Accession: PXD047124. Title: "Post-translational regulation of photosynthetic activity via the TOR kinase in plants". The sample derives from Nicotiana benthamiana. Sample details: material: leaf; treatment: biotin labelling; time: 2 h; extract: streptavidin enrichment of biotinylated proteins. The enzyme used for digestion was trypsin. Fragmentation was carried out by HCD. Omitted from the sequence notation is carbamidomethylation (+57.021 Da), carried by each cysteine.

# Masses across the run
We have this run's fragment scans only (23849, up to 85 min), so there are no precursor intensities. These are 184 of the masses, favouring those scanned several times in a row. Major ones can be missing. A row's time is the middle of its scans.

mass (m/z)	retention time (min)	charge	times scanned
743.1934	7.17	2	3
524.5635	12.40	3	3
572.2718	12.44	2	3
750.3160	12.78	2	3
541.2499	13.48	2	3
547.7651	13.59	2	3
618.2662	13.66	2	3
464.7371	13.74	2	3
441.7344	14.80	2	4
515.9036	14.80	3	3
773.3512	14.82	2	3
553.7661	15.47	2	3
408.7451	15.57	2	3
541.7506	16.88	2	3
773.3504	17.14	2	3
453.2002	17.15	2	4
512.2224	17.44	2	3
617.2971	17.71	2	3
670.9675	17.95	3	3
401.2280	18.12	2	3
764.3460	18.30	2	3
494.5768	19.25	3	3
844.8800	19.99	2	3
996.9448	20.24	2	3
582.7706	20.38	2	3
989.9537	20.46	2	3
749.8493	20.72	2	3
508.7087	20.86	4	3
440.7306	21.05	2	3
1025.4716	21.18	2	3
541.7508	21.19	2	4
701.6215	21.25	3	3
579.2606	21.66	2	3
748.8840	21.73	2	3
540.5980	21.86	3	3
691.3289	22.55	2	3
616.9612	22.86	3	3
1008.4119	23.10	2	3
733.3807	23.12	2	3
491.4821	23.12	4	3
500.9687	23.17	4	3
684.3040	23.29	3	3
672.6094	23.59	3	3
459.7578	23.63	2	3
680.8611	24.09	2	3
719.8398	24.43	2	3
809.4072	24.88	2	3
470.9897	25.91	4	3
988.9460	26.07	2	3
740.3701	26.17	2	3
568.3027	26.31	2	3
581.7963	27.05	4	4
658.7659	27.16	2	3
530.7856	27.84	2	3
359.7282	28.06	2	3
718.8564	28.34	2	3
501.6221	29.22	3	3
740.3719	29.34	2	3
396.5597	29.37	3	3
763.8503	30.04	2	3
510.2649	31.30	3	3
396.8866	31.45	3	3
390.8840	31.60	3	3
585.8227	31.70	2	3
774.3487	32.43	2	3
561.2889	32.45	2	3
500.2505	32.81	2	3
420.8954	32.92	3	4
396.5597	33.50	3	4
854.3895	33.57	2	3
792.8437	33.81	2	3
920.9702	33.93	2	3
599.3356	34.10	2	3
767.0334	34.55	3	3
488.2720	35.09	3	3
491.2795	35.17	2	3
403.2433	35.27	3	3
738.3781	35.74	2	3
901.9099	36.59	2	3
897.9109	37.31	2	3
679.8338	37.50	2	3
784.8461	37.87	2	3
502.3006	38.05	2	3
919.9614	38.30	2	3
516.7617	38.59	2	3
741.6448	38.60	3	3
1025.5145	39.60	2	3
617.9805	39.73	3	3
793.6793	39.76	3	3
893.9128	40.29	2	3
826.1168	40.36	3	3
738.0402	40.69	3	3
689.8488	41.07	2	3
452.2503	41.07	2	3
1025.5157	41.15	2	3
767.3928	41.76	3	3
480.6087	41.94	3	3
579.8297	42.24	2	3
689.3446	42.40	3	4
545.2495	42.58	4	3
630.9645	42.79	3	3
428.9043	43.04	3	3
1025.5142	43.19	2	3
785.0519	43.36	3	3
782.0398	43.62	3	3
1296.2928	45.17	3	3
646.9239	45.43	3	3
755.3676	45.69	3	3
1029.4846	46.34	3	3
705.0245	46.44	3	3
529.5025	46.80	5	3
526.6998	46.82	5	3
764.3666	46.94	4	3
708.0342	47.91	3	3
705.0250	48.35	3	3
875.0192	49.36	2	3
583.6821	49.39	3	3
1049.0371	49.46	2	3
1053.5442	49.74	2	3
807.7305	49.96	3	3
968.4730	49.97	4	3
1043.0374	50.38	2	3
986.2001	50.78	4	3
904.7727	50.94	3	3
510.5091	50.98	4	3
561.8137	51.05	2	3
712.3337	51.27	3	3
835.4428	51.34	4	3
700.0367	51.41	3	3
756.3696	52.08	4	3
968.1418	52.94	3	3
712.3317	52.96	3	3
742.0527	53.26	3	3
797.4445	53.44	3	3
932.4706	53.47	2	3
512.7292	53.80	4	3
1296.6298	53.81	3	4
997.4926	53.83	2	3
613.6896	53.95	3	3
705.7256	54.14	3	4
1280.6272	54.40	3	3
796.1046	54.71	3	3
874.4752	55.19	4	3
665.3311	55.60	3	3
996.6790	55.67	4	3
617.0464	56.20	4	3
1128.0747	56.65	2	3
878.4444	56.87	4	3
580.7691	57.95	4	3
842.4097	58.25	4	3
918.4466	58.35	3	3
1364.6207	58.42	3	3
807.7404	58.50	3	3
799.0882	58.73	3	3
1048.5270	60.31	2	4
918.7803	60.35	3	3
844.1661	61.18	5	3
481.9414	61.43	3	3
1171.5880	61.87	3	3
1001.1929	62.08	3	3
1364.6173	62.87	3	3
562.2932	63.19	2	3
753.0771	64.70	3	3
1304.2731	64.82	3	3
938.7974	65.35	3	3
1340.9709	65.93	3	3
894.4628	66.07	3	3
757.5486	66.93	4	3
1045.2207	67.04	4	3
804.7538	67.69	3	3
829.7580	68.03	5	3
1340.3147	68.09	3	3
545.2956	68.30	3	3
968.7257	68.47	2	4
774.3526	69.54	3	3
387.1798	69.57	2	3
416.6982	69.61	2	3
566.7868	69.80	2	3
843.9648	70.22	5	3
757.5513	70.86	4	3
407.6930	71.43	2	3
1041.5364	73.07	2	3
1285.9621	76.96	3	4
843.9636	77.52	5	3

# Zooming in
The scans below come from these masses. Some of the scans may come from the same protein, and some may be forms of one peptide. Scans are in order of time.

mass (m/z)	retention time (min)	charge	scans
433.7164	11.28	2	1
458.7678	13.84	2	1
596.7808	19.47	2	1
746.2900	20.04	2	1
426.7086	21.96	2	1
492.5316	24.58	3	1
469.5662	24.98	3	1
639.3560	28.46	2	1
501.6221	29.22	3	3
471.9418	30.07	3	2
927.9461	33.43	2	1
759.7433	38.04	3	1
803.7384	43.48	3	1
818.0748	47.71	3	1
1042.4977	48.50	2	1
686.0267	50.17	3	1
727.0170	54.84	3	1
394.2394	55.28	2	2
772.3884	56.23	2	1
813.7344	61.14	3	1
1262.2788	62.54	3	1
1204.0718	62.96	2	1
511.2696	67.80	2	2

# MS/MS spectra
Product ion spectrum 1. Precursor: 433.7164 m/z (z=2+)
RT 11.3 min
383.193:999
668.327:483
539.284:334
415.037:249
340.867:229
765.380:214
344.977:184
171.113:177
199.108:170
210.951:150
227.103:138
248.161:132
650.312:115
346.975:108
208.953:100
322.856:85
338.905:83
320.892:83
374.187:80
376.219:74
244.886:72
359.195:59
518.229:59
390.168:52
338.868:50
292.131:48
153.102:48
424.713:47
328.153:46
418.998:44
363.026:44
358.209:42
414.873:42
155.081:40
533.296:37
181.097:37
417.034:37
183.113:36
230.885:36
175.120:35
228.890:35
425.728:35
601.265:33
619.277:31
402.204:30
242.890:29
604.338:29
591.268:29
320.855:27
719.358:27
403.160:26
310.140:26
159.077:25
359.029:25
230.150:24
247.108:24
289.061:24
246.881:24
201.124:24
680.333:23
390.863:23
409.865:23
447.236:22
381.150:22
Proposed peptide: TPEYQTK, very strong, 99%
Explained peaks: 171.113 is a2; 181.097 is b2-H2O; 199.108 is b2; 227.103 is internal PE; 230.150 is y2-H2O; 248.161 is y2; 292.131 is internal YQ; 310.140 is b3-H2O; 328.153 is b3; 358.209 is y3-H2O; 359.195 is y3-NH3; 374.187 is y6-H2O++; 376.219 is y3; 383.193 is y6++; 390.168 is internal PEY; 424.713 is p-H2O++; 518.229 is internal PEYQ; 539.284 is y4; 601.265 is b5-H2O; 619.277 is b5; 650.312 is y5-H2O; 668.327 is y5; 765.380 is y6

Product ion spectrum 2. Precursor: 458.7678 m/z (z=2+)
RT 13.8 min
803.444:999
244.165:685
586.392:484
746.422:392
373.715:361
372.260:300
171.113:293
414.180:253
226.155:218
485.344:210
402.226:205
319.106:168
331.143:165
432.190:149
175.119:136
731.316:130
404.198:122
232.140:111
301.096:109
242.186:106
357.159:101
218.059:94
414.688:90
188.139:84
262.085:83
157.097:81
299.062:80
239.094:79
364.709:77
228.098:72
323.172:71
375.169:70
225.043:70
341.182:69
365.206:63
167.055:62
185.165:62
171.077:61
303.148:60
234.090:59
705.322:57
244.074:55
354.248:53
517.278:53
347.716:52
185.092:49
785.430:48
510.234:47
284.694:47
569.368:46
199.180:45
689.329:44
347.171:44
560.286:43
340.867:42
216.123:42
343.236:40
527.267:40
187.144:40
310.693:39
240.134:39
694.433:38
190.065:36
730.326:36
Proposed peptide: LGCTIKPK, very strong, 99%
Explained peaks: 171.113 is b2; 190.065 is internal GC-CO; 218.059 is internal GC; 226.155 is y2-H2O; 234.090 is internal CT-CO; 242.186 is internal IK; 244.074 is internal CT-H2O; 244.165 is y2; 262.085 is internal CT; 284.694 is y5-H2O++; 301.096 is internal GCT-H2O; 303.148 is a3; 319.106 is internal GCT; 331.143 is b3; 343.236 is internal TIK; 354.248 is y3-H2O; 357.159 is internal CTI-H2O; 364.709 is y6-H2O++; 365.206 is y6-NH3++; 372.260 is y3; 373.715 is y6++; 375.169 is internal CTI; 402.226 is y7++; 404.198 is a4; 414.180 is b4-H2O; 432.190 is b4; 485.344 is y4; 527.267 is b5-H2O; 569.368 is y5-NH3; 586.392 is y5; 746.422 is y6; 785.430 is y7-H2O; 803.444 is y7

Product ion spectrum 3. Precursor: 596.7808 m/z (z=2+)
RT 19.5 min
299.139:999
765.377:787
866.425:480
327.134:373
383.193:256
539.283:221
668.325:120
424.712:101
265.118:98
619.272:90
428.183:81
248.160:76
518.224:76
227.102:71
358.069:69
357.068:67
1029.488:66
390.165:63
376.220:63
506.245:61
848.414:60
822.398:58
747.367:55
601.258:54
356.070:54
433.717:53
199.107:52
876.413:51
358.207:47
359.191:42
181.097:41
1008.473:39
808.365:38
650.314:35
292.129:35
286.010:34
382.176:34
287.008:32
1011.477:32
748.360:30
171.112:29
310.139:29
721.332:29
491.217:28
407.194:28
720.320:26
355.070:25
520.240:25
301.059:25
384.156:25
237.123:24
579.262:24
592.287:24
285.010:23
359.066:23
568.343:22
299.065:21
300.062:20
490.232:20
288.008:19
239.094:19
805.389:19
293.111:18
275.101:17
Against scan 1, this peptide measures about 326.13 Da heavier. Shared peaks include scan 1's y2, y3, y4, y5, y6 and y6++.
Proposed peptide: YYTPEYQTK, very strong, 99%
Explained peaks: 171.112 is internal TP-CO; 181.097 is internal TP-H2O; 199.107 is internal TP; 227.102 is internal PE; 237.123 is internal YT-CO; 248.160 is y2; 265.118 is internal YT; 275.101 is internal EY-H2O; 292.129 is internal YQ; 293.111 is internal EY; 299.139 is a2; 327.134 is b2; 358.207 is y3-H2O; 359.191 is y3-NH3; 376.220 is y3; 383.193 is y6++; 390.165 is internal PEY; 424.712 is y7-H2O++; 428.183 is b3; 433.717 is y7++; 491.217 is internal YTPE; 506.245 is y8-H2O++; 518.224 is internal PEYQ; 539.283 is y4; 619.272 is internal PEYQT; 650.314 is y5-H2O; 668.325 is y5; 747.367 is y6-H2O; 765.377 is y6; 848.414 is y7-H2O; 866.425 is y7; 1011.477 is y8-H2O; 1029.488 is y8

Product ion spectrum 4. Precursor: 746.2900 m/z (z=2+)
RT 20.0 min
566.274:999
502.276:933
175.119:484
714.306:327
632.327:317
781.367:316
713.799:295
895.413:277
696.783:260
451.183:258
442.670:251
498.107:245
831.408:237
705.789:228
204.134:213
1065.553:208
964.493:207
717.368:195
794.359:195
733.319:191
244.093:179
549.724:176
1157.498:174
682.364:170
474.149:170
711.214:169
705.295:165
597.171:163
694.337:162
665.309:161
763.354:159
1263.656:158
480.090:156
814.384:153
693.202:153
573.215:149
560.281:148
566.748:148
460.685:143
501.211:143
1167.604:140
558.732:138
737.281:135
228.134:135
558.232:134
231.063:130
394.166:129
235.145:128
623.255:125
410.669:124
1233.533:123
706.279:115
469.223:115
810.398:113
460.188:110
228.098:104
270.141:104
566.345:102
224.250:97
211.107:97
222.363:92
Proposed peptide: DDENVNSQPFM[+15.9949]R + an aluminium ion in place of three protons (+23.958 Da) (site open), strong, 90%
Explained peaks: 175.119 is y1; 231.063 is b2; 469.223 is y3; 480.090 is b4-H2O; 498.107 is b4; 502.276 is y4-CH4SO; 566.274 is y4; 597.171 is b5; 693.202 is b6-H2O; 694.337 is y5; 711.214 is b6; 717.368 is y6-CH4SO; 737.281 is p-H2O++; 763.354 is y6-H2O; 781.367 is y6; 831.408 is y7-CH4SO; 895.413 is y7

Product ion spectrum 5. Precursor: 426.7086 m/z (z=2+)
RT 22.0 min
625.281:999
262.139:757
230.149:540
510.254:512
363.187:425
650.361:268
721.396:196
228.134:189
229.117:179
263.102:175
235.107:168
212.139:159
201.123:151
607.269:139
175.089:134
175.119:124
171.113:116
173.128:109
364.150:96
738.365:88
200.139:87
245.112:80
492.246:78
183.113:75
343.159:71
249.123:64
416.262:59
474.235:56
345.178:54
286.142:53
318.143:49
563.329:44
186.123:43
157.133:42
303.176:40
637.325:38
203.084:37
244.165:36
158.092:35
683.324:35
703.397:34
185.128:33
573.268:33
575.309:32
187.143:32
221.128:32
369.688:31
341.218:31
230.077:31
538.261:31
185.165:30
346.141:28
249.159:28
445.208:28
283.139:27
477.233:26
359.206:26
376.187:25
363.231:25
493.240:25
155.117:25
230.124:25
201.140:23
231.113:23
Proposed peptide: GGLDFTKD, very strong, 99%
Explained peaks: 171.113 is internal GL; 200.139 is a3; 201.123 is internal LD-CO; 201.140 is a3 iso1; 212.139 is internal TK-H2O; 221.128 is internal FT-CO; 228.134 is b3; 229.117 is internal LD; 230.149 is internal TK; 231.113 is internal FT-H2O; 235.107 is internal DF-CO; 245.112 is y2-NH3; 249.123 is internal FT; 262.139 is y2; 263.102 is internal DF; 286.142 is internal GLD; 343.159 is b4; 345.178 is y3-H2O; 346.141 is internal DFT-H2O; 363.187 is y3; 364.150 is internal DFT; 369.688 is y6++; 376.187 is internal LDF; 477.233 is internal LDFT; 492.246 is y4-H2O; 510.254 is y4; 573.268 is b6-H2O; 607.269 is y5-H2O; 625.281 is y5; 738.365 is y6

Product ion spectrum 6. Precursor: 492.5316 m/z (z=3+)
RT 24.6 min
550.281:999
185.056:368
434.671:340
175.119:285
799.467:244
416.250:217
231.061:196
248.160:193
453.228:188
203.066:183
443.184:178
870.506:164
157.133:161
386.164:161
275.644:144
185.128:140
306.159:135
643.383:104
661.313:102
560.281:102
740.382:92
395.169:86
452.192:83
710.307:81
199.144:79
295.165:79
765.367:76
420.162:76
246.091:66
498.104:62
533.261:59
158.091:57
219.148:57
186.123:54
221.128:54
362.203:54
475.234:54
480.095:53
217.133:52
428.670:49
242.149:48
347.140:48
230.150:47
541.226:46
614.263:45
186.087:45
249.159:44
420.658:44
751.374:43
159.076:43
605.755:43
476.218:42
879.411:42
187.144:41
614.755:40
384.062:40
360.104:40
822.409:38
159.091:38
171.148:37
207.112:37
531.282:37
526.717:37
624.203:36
Compared with scan 4, the neutral mass is about 15.99 Da lighter. Recurring here: that scan's b2, b4 and y1. Moved by the same mass: that scan's y3 to 453.228, y4 to 550.281, y6 to 765.367, y7 to 879.411.
Proposed peptide: DDENVNSQPFMR plus an aluminium ion in place of three protons (+23.958 Da), site not determined, strong, 90%
Explained peaks: 158.091 is y1-NH3; 175.119 is y1; 203.066 is a2; 231.061 is b2; 275.644 is y4++; 306.159 is y2; 384.062 is b3; 453.228 is y3; 480.095 is b4-H2O; 498.104 is b4; 550.281 is y4; 614.263 is y10-H2O++; 614.755 is y10-NH3++; 661.313 is y5-NH3; 765.367 is y6; 879.411 is y7

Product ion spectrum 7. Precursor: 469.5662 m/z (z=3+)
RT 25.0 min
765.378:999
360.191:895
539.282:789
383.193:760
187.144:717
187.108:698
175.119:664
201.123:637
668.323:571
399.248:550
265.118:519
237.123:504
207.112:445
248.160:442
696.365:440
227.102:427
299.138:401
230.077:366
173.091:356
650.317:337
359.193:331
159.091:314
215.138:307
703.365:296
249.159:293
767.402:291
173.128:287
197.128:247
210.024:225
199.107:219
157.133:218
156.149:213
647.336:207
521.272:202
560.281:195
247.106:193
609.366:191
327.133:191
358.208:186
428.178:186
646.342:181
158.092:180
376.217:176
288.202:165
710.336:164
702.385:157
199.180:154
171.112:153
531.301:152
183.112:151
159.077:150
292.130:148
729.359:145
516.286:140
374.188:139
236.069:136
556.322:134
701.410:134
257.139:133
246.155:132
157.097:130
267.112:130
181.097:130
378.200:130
Relative to scan 3, this peptide measures about 214.13 Da heavier. Shared peaks include scan 3's y2, y3, y4, y5, y6 and y6++.
Proposed peptide: LTYYTPEYQTK, very strong, 99%
Explained peaks: 187.144 is a2; 197.128 is b2-H2O; 215.138 is b2; 248.160 is y2; 358.208 is y3-H2O; 359.193 is y3-NH3; 360.191 is b3-H2O; 374.188 is y6-H2O++; 376.217 is y3; 378.200 is b3; 383.193 is y6++; 428.178 is internal TYY; 521.272 is y4-H2O; 539.282 is y4; 650.317 is y5-H2O; 668.323 is y5; 765.378 is y6

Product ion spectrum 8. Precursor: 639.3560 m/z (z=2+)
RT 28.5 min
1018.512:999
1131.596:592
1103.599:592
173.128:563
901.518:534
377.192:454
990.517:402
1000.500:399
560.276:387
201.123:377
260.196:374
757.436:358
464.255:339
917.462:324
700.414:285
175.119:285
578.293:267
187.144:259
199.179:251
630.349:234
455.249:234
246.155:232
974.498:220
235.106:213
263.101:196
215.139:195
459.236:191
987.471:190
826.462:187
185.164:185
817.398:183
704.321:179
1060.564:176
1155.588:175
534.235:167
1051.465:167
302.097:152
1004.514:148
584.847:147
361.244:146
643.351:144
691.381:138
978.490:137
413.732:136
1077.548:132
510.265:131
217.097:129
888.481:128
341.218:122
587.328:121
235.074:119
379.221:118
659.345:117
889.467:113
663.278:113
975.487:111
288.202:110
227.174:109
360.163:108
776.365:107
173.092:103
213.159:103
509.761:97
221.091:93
Proposed peptide: YGRPLLGCTIK, very strong, 99%
Explained peaks: 187.144 is internal TI-CO; 199.179 is internal LL-CO; 215.139 is internal TI; 221.091 is b2; 227.174 is internal LL; 260.196 is y2; 360.163 is b3-NH3; 361.244 is y3; 377.192 is b3; 379.221 is b7++; 459.236 is b8++; 509.761 is b9++; 578.293 is y5; 587.328 is b5; 630.349 is p-H2O++; 691.381 is y6; 700.414 is b6; 757.436 is b7; 889.467 is a8; 901.518 is y8; 917.462 is b8; 990.517 is a9; 1000.500 is b9-H2O; 1018.512 is b9; 1103.599 is a10; 1131.596 is b10

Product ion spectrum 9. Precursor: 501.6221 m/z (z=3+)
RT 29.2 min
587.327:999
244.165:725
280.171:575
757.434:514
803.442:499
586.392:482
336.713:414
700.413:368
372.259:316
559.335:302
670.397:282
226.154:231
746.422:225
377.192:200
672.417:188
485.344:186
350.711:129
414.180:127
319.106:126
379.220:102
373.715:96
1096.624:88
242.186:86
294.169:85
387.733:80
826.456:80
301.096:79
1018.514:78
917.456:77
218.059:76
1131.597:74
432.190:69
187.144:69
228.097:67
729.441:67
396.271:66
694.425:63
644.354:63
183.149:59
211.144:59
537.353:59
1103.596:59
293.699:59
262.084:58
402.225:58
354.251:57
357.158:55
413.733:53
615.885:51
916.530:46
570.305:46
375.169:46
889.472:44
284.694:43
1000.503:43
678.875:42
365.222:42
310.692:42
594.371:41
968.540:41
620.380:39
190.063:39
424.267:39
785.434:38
Compared with scan 8, the neutral mass is about 225.15 Da heavier. Recurring here: scan 8's b3, b5, b6, b7, b7++, b8, b9 and b10. Shifted by that mass: scan 8's y2 to 485.344 (y4 here), y3 to 586.392 (y5 here), y5 to 803.442 (y7 here), y6 to 916.530 (y8 here).
Proposed peptide: YGRPLLGCTIKPK, very strong, 99%
Explained peaks: 183.149 is internal PL-CO; 190.063 is internal GC-CO; 211.144 is internal PL; 218.059 is internal GC; 226.154 is y2-H2O; 242.186 is internal IK; 244.165 is y2; 262.084 is internal CT; 284.694 is y5-H2O++; 293.699 is y5++; 294.169 is b5++; 301.096 is internal GCT-H2O; 319.106 is internal GCT; 350.711 is b6++; 354.251 is y3-H2O; 357.158 is internal CTI-H2O; 372.259 is y3; 373.715 is y6++; 375.169 is internal CTI; 377.192 is b3; 379.220 is b7++; 402.225 is y7++; 424.267 is internal GRPL; 432.190 is internal LGCT; 485.344 is y4; 559.335 is a5; 570.305 is b5-NH3; 586.392 is y5; 587.327 is b5; 670.397 is y12++; 672.417 is a6; 678.875 is b12++; 700.413 is b6; 729.441 is a7; 746.422 is y6; 757.434 is b7; 785.434 is y7-H2O; 803.442 is y7; 889.472 is a8; 916.530 is y8; 917.456 is b8; 1000.503 is b9-H2O; 1018.514 is b9; 1103.596 is a10; 1131.597 is b10

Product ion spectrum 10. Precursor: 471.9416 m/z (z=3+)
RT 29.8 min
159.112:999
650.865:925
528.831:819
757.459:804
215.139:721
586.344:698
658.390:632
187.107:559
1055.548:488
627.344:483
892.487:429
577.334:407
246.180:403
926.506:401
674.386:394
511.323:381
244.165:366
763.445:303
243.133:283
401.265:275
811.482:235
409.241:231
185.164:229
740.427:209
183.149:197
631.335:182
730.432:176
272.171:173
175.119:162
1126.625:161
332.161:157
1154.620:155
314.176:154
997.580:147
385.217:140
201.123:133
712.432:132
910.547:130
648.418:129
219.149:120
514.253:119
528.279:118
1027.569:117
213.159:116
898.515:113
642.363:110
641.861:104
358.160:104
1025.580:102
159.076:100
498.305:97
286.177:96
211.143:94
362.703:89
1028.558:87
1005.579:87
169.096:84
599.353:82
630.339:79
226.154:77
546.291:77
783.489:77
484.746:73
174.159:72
Proposed peptide: LEDLRIPPAYVK, very strong, 99%
Explained peaks: 215.139 is a2; 243.133 is b2; 246.180 is y2; 314.176 is b5++; 332.161 is internal PAY; 358.160 is b3; 385.217 is internal DLR; 409.241 is y3; 498.305 is internal DLRI; 528.279 is internal PPAYV; 528.831 is y9++; 577.334 is y5; 586.344 is y10++; 599.353 is a5; 627.344 is b5; 641.861 is y11-H2O++; 642.363 is y11-H2O++ iso1; 650.865 is y11++; 674.386 is y6; 712.432 is a6; 740.427 is b6; 1005.579 is b9

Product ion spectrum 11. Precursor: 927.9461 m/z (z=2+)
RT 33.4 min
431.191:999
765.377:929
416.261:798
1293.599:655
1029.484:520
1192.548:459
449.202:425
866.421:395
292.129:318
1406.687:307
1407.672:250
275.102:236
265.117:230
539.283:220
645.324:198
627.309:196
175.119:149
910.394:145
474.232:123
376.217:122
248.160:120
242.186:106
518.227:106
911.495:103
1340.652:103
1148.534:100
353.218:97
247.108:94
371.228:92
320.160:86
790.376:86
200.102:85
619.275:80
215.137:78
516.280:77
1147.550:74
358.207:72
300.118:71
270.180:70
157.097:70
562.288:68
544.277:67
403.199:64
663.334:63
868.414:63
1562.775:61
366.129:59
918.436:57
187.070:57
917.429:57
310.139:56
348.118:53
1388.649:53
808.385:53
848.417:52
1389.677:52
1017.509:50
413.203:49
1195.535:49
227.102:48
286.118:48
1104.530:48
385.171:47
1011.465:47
Against scan 7, this peptide measures about 448.20 Da heavier. The peaks in common include that scan's y2, y3, y4 and y6. Moved by the same mass: that scan's b2 to 663.334 (b5 here).
Proposed peptide: EYK[+27.9949]LTYYTPEYQTK, strong, 90%
Explained peaks: 215.137 is internal LT; 227.102 is internal PE; 242.186 is internal K[+27.9949]L-CO; 248.160 is y2; 265.117 is a2; 270.180 is internal K[+27.9949]L; 275.102 is b2-H2O; 292.129 is internal YQ; 320.160 is internal YK[+27.9949]; 353.218 is internal K[+27.9949]LT-H2O; 358.207 is y3-H2O; 371.228 is internal K[+27.9949]LT; 376.217 is y3; 431.191 is b3-H2O; 449.202 is b3; 518.227 is internal PEYQ; 539.283 is y4; 544.277 is b4-H2O; 562.288 is b4; 619.275 is internal PEYQT; 645.324 is b5-H2O; 663.334 is b5; 765.377 is y6; 808.385 is b6-H2O; 848.417 is y7-H2O; 866.421 is y7; 1011.465 is y8-H2O; 1029.484 is y8; 1192.548 is y9; 1293.599 is y10; 1406.687 is y11; 1562.775 is y12

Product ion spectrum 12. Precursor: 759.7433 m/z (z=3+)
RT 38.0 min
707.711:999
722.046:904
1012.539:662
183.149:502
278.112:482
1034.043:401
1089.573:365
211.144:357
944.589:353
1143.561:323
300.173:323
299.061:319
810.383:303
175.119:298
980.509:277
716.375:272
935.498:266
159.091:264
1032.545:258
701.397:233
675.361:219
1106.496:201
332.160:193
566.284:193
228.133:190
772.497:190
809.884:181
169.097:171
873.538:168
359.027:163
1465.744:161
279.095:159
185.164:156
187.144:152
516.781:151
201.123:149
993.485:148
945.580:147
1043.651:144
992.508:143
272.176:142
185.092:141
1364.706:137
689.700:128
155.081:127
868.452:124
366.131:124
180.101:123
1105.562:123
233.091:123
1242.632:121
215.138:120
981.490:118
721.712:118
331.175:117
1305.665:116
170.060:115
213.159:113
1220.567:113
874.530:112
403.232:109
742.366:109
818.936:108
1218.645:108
Proposed peptide: IPPAYVK[+43.0058]TFQGPPHGIQVER, strong, 90%
Explained peaks: 175.119 is y1; 183.149 is a2; 211.144 is b2; 332.160 is internal PAY; 403.232 is y3; 516.781 is y9++; 689.700 is y18+++; 701.397 is y6; 722.046 is y19+++; 818.936 is y14++; 868.452 is y15++; 935.498 is y8; 1032.545 is y9; 1034.043 is y18++; 1089.573 is y10; 1364.706 is y12; 1465.744 is y13

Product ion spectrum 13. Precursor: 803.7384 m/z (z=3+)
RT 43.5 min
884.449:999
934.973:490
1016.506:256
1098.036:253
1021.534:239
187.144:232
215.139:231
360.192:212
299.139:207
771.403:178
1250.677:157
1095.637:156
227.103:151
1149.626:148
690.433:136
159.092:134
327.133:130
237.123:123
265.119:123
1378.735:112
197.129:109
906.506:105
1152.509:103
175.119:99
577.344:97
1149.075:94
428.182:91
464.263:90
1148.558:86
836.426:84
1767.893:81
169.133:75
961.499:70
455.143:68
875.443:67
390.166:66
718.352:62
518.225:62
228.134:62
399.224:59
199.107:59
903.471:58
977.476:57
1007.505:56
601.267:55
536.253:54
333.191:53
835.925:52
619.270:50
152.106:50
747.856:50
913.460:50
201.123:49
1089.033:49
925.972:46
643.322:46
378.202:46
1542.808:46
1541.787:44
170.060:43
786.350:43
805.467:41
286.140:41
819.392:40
Against scan 7, this peptide measures about 1002.52 Da heavier. Recurring here: that scan's b2 and b3. Shifted by that mass, divided by the ion's charge: that scan's y2 to 1250.677 (y11 here), y3 to 1378.735 (y12 here), y4 to 1541.787 (y13 here), y6 to 1767.893 (y15 here), y6++ to 884.449 (y15++ here).
Proposed peptide: LTYYTPEYQTKDTDILAAFR, very strong, 99%
Explained peaks: 175.119 is y1; 187.144 is a2; 197.129 is b2-H2O; 199.107 is internal TP; 215.139 is b2; 227.103 is internal PE; 237.123 is internal TY-CO; 265.119 is internal TY; 299.139 is internal YY-CO; 327.133 is internal YY; 360.192 is b3-H2O; 378.202 is b3; 390.166 is internal PEY; 428.182 is internal TYY; 464.263 is y4; 518.225 is internal PEYQ; 577.344 is y5; 619.270 is internal PEYQT; 690.433 is y6; 771.403 is y13++; 835.925 is y14++; 836.426 is y14++ iso1; 875.443 is y15-H2O++; 884.449 is y15++; 906.506 is y8; 925.972 is y16-H2O++; 934.973 is y16++; 1007.505 is y17-H2O++; 1016.506 is y17++; 1021.534 is y9; 1089.033 is y18-H2O++; 1098.036 is y18++; 1148.558 is y19++; 1149.626 is y10; 1250.677 is y11; 1378.735 is y12; 1541.787 is y13; 1767.893 is y15

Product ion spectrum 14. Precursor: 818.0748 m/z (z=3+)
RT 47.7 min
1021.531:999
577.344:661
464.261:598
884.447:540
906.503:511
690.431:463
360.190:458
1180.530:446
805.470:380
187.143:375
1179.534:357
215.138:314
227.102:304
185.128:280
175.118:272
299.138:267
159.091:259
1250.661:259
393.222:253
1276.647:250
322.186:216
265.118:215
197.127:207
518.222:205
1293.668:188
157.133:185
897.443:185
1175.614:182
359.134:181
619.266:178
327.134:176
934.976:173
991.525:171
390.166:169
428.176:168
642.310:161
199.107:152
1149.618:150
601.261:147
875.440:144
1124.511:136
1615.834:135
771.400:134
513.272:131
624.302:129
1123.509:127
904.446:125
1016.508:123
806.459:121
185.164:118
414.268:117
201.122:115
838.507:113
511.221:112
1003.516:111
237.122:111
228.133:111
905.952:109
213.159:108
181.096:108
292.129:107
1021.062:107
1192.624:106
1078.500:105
Proposed peptide: unassigned

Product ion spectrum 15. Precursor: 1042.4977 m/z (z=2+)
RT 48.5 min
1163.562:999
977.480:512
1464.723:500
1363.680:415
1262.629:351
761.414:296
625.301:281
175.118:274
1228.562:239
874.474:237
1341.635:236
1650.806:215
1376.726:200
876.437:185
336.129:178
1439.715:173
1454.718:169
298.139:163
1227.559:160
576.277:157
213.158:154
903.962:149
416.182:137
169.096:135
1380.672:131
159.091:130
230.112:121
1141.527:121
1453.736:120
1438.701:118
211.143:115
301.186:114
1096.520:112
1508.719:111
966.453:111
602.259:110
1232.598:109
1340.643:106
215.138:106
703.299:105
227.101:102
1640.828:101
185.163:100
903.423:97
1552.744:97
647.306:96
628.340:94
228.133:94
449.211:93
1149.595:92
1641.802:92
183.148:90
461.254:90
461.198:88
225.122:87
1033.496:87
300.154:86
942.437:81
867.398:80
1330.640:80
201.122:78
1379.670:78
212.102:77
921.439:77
Proposed peptide: SSTGTWTTVWTDGLTSLDR, very strong, 99%
Explained peaks: 159.091 is immonium W; 175.118 is y1; 201.122 is internal TV; 215.138 is internal LT; 602.259 is b6-H2O; 703.299 is b7-H2O; 761.414 is y7; 876.437 is y8; 903.423 is b9-H2O; 977.480 is y9; 1033.496 is p-H2O++; 1163.562 is y10; 1262.629 is y11; 1363.680 is y12; 1464.723 is y13; 1650.806 is y14

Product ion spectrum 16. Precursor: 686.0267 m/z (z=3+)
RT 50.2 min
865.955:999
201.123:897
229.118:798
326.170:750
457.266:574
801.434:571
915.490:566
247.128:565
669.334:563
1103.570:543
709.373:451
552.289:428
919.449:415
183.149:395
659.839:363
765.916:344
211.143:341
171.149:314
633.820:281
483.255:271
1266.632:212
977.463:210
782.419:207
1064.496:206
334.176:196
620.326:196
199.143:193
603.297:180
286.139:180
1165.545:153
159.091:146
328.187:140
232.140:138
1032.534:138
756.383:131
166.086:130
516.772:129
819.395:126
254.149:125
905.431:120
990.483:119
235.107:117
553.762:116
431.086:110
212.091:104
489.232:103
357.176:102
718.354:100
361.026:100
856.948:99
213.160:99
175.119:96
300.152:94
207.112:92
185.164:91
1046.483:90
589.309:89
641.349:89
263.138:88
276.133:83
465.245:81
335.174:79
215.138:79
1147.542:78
Proposed peptide: VVGEKDQYIAYVAYPLDL, very strong, 99%
Explained peaks: 171.149 is a2; 199.143 is b2; 229.118 is y2-H2O; 247.128 is y2; 286.139 is internal VGE; 326.170 is internal PLD; 334.176 is internal AYV; 457.266 is y4; 489.232 is internal YPLD; 516.772 is b9++; 552.289 is b10++; 620.326 is y5; 633.820 is b11++; 756.383 is b7; 919.449 is b8; 1032.534 is b9; 1103.570 is b10; 1266.632 is b11

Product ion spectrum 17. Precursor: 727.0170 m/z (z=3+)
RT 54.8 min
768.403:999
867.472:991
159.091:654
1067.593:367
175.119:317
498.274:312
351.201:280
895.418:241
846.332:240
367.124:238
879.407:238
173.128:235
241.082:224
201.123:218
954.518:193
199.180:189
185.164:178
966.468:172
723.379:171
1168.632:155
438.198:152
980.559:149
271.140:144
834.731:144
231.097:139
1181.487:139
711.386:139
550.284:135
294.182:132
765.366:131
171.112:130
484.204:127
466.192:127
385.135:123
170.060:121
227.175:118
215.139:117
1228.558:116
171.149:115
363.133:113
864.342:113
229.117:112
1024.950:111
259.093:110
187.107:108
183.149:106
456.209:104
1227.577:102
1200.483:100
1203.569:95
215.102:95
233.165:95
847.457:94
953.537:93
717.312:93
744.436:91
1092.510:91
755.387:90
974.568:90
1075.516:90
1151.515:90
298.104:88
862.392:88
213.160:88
Proposed peptide: EEGSVTNM[+15.9949]FTSIVGNVFGFK, very strong, 99%
Explained peaks: 173.128 is internal VT-CO; 185.164 is internal IV-CO; 187.107 is internal SV; 201.123 is internal VT; 213.160 is internal IV; 231.097 is a2; 241.082 is b2-H2O; 259.093 is b2; 271.140 is internal VGN; 294.182 is y2; 298.104 is b3-H2O; 351.201 is y3; 363.133 is internal TNM[+15.9949]; 385.135 is b4-H2O; 484.204 is b5-H2O; 498.274 is y4; 711.386 is y6; 717.312 is b7; 768.403 is y7; 846.332 is b8-H2O; 864.342 is b8; 867.472 is y8; 980.559 is y9; 1067.593 is y10; 1168.632 is y11; 1181.487 is b11-H2O

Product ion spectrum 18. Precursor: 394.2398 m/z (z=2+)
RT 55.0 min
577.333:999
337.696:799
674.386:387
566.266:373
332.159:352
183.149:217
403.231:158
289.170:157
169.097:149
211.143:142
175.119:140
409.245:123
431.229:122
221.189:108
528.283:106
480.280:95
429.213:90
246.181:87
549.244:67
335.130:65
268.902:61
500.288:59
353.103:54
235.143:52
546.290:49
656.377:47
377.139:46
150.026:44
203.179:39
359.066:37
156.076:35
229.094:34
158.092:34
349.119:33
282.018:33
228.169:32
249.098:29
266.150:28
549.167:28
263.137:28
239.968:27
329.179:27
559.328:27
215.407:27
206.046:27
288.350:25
Relative to scan 10, this peptide measures about 626.34 Da lighter. Recurring here: that scan's y2, y3, y5 and y6. Moved by the same mass, divided by the ion's charge: that scan's y11++ to 337.696 (y6++ here).
Proposed peptide: IPPAYVK, very strong, 99%
Explained peaks: 169.097 is internal PA; 183.149 is a2; 211.143 is b2; 228.169 is y2-H2O; 235.143 is internal YV-CO; 246.181 is y2; 263.137 is internal YV; 266.150 is internal PPA; 289.170 is y5++; 329.179 is y6-NH3++; 332.159 is internal PAY; 337.696 is y6++; 409.245 is y3; 429.213 is internal PPAY; 431.229 is internal PAYV; 480.280 is y4; 528.283 is internal PPAYV; 577.333 is y5; 674.386 is y6

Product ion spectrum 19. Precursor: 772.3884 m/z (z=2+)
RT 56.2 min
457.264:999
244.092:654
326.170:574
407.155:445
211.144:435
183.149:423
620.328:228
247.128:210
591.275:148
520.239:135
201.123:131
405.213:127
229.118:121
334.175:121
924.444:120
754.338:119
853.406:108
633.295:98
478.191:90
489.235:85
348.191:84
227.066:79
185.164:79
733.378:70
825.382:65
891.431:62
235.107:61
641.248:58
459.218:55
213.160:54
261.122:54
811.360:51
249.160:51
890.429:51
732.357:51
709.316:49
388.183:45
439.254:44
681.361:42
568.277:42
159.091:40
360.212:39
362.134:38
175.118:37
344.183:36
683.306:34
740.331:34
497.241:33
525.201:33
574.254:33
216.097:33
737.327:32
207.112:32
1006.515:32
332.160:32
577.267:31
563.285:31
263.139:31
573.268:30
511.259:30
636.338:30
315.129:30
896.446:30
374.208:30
Relative to scan 16, this peptide measures about 512.30 Da lighter. The peaks in common include that scan's y2, y4 and y5. Moved by the same mass: scan 16's b7 to 244.092 (b2 here), b8 to 407.155 (b3 here), b9 to 520.239 (b4 here), b10 to 591.275 (b5 here), b11 to 754.338 (b6 here).
Proposed peptide: DQYIAYVAYPLDL, very strong, 99%
Explained peaks: 183.149 is internal PL-CO; 207.112 is internal AY-CO; 211.144 is internal PL; 216.097 is a2; 227.066 is b2-NH3; 229.118 is y2-H2O; 235.107 is internal AY; 244.092 is b2; 247.128 is y2; 261.122 is internal YP; 263.139 is internal YV; 326.170 is internal PLD; 332.160 is internal AYP; 334.175 is internal AYV; 348.191 is internal YIA; 360.212 is y3; 374.208 is internal YPL; 405.213 is internal QYI; 407.155 is b3; 439.254 is y4-H2O; 457.264 is y4; 489.235 is internal YPLD; 497.241 is internal YVAY; 520.239 is b4; 563.285 is a5; 573.268 is b5-H2O; 574.254 is b5-NH3; 591.275 is b5; 620.328 is y5; 754.338 is b6; 853.406 is b7; 896.446 is a8; 924.444 is b8; 1006.515 is y9-H2O

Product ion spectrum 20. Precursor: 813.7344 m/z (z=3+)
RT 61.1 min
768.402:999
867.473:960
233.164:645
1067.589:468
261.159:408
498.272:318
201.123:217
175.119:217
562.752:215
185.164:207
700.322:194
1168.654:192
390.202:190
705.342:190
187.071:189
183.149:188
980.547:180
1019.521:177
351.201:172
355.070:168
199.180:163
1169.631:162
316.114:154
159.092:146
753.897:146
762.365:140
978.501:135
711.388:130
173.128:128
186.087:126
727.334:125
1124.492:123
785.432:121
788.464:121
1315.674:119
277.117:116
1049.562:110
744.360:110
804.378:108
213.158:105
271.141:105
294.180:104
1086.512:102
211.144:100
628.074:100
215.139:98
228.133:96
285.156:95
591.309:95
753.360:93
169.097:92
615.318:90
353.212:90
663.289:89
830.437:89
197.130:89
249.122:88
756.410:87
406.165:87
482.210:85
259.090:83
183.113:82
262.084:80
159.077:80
Against scan 17, the neutral mass is about 260.15 Da heavier. Recurring here: that scan's y2, y3, y4, y6, y7, y8, y9 and y10. Shifted by that mass: that scan's b8 to 1124.492 (b10 here).
Proposed peptide: LFEEGSVTNM[+15.9949]FTSIVGNVFGFK, very strong, 99%
Explained peaks: 159.077 is internal EG-CO; 173.128 is internal VT-CO; 183.113 is internal VT-H2O; 185.164 is internal IV-CO; 187.071 is internal EG; 201.123 is internal VT; 213.158 is internal IV; 233.164 is a2; 249.122 is internal FT; 259.090 is internal EE; 261.159 is b2; 262.084 is internal NM[+15.9949]; 271.141 is internal VGN; 277.117 is internal FE; 294.180 is y2; 316.114 is internal EEG; 351.201 is y3; 390.202 is b3; 498.272 is y4; 663.289 is b6; 711.388 is y6; 744.360 is b7-H2O; 762.365 is b7; 768.402 is y7; 867.473 is y8; 980.547 is y9; 1049.562 is y10-H2O; 1067.589 is y10; 1124.492 is b10

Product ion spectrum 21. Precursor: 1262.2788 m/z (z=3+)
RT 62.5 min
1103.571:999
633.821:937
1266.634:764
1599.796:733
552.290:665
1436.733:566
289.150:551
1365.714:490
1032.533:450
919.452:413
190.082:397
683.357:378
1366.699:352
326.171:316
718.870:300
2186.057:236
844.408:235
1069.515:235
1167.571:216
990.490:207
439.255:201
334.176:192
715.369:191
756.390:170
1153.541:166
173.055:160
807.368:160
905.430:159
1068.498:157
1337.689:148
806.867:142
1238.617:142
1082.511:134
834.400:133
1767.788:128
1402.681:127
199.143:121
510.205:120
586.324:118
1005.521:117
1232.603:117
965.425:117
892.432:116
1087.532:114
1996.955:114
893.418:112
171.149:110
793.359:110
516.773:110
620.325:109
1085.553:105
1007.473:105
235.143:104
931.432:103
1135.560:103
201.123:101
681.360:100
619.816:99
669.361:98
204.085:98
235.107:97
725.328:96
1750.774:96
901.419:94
Compared with scan 16, the neutral mass is about 1728.76 Da heavier. The peaks in common include that scan's b7, b8, b9, b9++, b10, b10++, b11 and b11++.
Proposed peptide: VVGEKDQYIAYVAYPLDLFEEGSVTNM[+15.9949]FTSIVGN, strong, 85%; alternatively VVGEKDQYIAYVAYP[+15.9949]LDLFEEGSVTNMFTSIVGN, very weak, 5%
Explained peaks for the first candidate: 171.149 is a2; 173.055 is y2-NH3; 190.082 is y2; 199.143 is b2; 201.123 is internal VT; 235.107 is internal AY; 289.150 is y3; 326.171 is internal PLD; 334.176 is internal AYV; 439.255 is internal PLDL; 516.773 is b9++; 552.290 is b10++; 586.324 is internal PLDLF; 633.821 is b11++; 683.357 is b12++; 715.369 is internal PLDLFE; 718.870 is b13++; 756.390 is b7; 919.452 is b8; 1032.533 is b9; 1085.553 is b10-H2O; 1103.571 is b10; 1266.634 is b11; 1365.714 is b12; 1436.733 is b13; 1599.796 is b14

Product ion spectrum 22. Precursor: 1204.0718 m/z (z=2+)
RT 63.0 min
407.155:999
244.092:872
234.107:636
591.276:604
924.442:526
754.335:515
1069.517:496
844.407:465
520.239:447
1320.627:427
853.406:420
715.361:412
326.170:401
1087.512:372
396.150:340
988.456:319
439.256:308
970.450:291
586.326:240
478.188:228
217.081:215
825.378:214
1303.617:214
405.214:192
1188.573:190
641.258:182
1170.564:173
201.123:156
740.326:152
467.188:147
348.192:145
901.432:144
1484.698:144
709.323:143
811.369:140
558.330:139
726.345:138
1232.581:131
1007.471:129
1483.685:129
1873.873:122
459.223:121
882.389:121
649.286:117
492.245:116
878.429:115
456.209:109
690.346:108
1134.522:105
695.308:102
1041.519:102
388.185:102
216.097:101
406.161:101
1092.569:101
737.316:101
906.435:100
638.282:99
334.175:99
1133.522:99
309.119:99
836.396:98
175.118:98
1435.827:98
Compared with scan 19, this peptide measures about 863.37 Da heavier. The peaks in common include scan 19's b2, b3, b4, b5, b6, b7 and b8. Shifted by that mass: that scan's y4 to 1320.627 (y12 here), y5 to 1483.685 (y13 here).
Proposed peptide: DQYIAYVAYPLDLFEEGSVTN, very strong, 99%
Explained peaks: 201.123 is internal VT; 216.097 is a2; 217.081 is y2-NH3; 234.107 is y2; 244.092 is b2; 326.170 is internal PLD; 334.175 is internal AYV; 348.192 is internal YIA; 405.214 is internal QYI; 406.161 is internal FEE; 407.155 is b3; 439.256 is internal PLDL; 459.223 is y5-H2O; 492.245 is a4; 520.239 is b4; 586.326 is internal PLDLF; 591.276 is b5; 715.361 is internal PLDLFE; 726.345 is a6; 737.316 is b6-NH3; 754.335 is b6; 853.406 is b7; 882.389 is y8; 906.435 is b8-H2O; 924.442 is b8; 1087.512 is b9; 1320.627 is y12; 1483.685 is y13; 1484.698 is y13 iso1

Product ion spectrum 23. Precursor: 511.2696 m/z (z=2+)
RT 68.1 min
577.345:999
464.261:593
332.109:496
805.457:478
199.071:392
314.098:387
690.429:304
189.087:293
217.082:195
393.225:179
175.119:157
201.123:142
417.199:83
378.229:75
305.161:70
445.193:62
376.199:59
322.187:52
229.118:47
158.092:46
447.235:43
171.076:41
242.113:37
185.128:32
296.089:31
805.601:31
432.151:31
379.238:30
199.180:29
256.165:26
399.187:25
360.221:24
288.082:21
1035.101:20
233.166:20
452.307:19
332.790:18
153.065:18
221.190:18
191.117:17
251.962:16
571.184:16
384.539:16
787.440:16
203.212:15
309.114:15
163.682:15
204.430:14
Compared with scan 13, this peptide measures about 1387.67 Da lighter. Recurring here: scan 13's y1, y4, y5 and y6.
Proposed peptide: DTDILAAFR, very strong, 99%
Explained peaks: 158.092 is y1-NH3; 175.119 is y1; 185.128 is internal LA; 189.087 is a2; 199.071 is b2-H2O; 201.123 is internal DI-CO; 217.082 is b2; 229.118 is internal DI; 256.165 is internal LAA; 305.161 is y2-NH3; 314.098 is b3-H2O; 322.187 is y2; 332.109 is b3; 376.199 is y3-NH3; 393.225 is y3; 417.199 is a4; 445.193 is b4; 447.235 is y4-NH3; 464.261 is y4; 577.345 is y5; 690.429 is y6; 787.440 is y7-H2O; 805.457 is y7

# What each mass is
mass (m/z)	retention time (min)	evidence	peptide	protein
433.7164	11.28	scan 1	TPEYQTK	rbcL
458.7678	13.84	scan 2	LGCTIKPK	rbcL
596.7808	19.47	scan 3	YYTPEYQTK	rbcL
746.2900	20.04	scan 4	DDENVNSQPFM[+15.9949]R with an aluminium ion in place of three protons (+23.958 Da) (unlocalised)	rbcL
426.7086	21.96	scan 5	GGLDFTKD	rbcL
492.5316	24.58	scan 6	DDENVNSQPFMR plus an aluminium ion in place of three protons (+23.958 Da), site not determined	rbcL
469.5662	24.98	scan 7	LTYYTPEYQTK	rbcL
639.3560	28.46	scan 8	YGRPLLGCTIK	rbcL
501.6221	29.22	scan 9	YGRPLLGCTIKPK	rbcL
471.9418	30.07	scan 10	LEDLRIPPAYVK	rbcL
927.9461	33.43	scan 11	EYK[+27.9949]LTYYTPEYQTK	rbcL
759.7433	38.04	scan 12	IPPAYVK[+43.0058]TFQGPPHGIQVER	rbcL
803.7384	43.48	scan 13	LTYYTPEYQTKDTDILAAFR	rbcL
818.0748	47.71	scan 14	unassigned	-
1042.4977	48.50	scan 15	SSTGTWTTVWTDGLTSLDR	rbcL
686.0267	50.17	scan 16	VVGEKDQYIAYVAYPLDL	rbcL
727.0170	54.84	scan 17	EEGSVTNM[+15.9949]FTSIVGNVFGFK	rbcL
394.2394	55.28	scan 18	IPPAYVK	rbcL
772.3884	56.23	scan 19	DQYIAYVAYPLDL	rbcL
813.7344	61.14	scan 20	LFEEGSVTNM[+15.9949]FTSIVGNVFGFK	rbcL
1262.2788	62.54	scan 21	VVGEKDQYIAYVAYPLDLFEEGSVTNM[+15.9949]FTSIVGN (site uncertain)	rbcL
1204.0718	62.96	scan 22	DQYIAYVAYPLDLFEEGSVTN	rbcL
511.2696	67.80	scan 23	DTDILAAFR	rbcL

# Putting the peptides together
- Scans 1, 2, 3, 4, 5, 6, 7, 8, 9, 10, 11, 12, 13, 15, 16, 17, 18, 19, 20, 21, 22 and 23: 21 peptides of Ribulose bisphosphate carboxylase large chain (rbcL, Q3C1J4, Nicotiana sylvestris). These scans cover residues 19-41, 61-79, 90-128, 135-159, 165-177 and 195-213 of its 477 residues.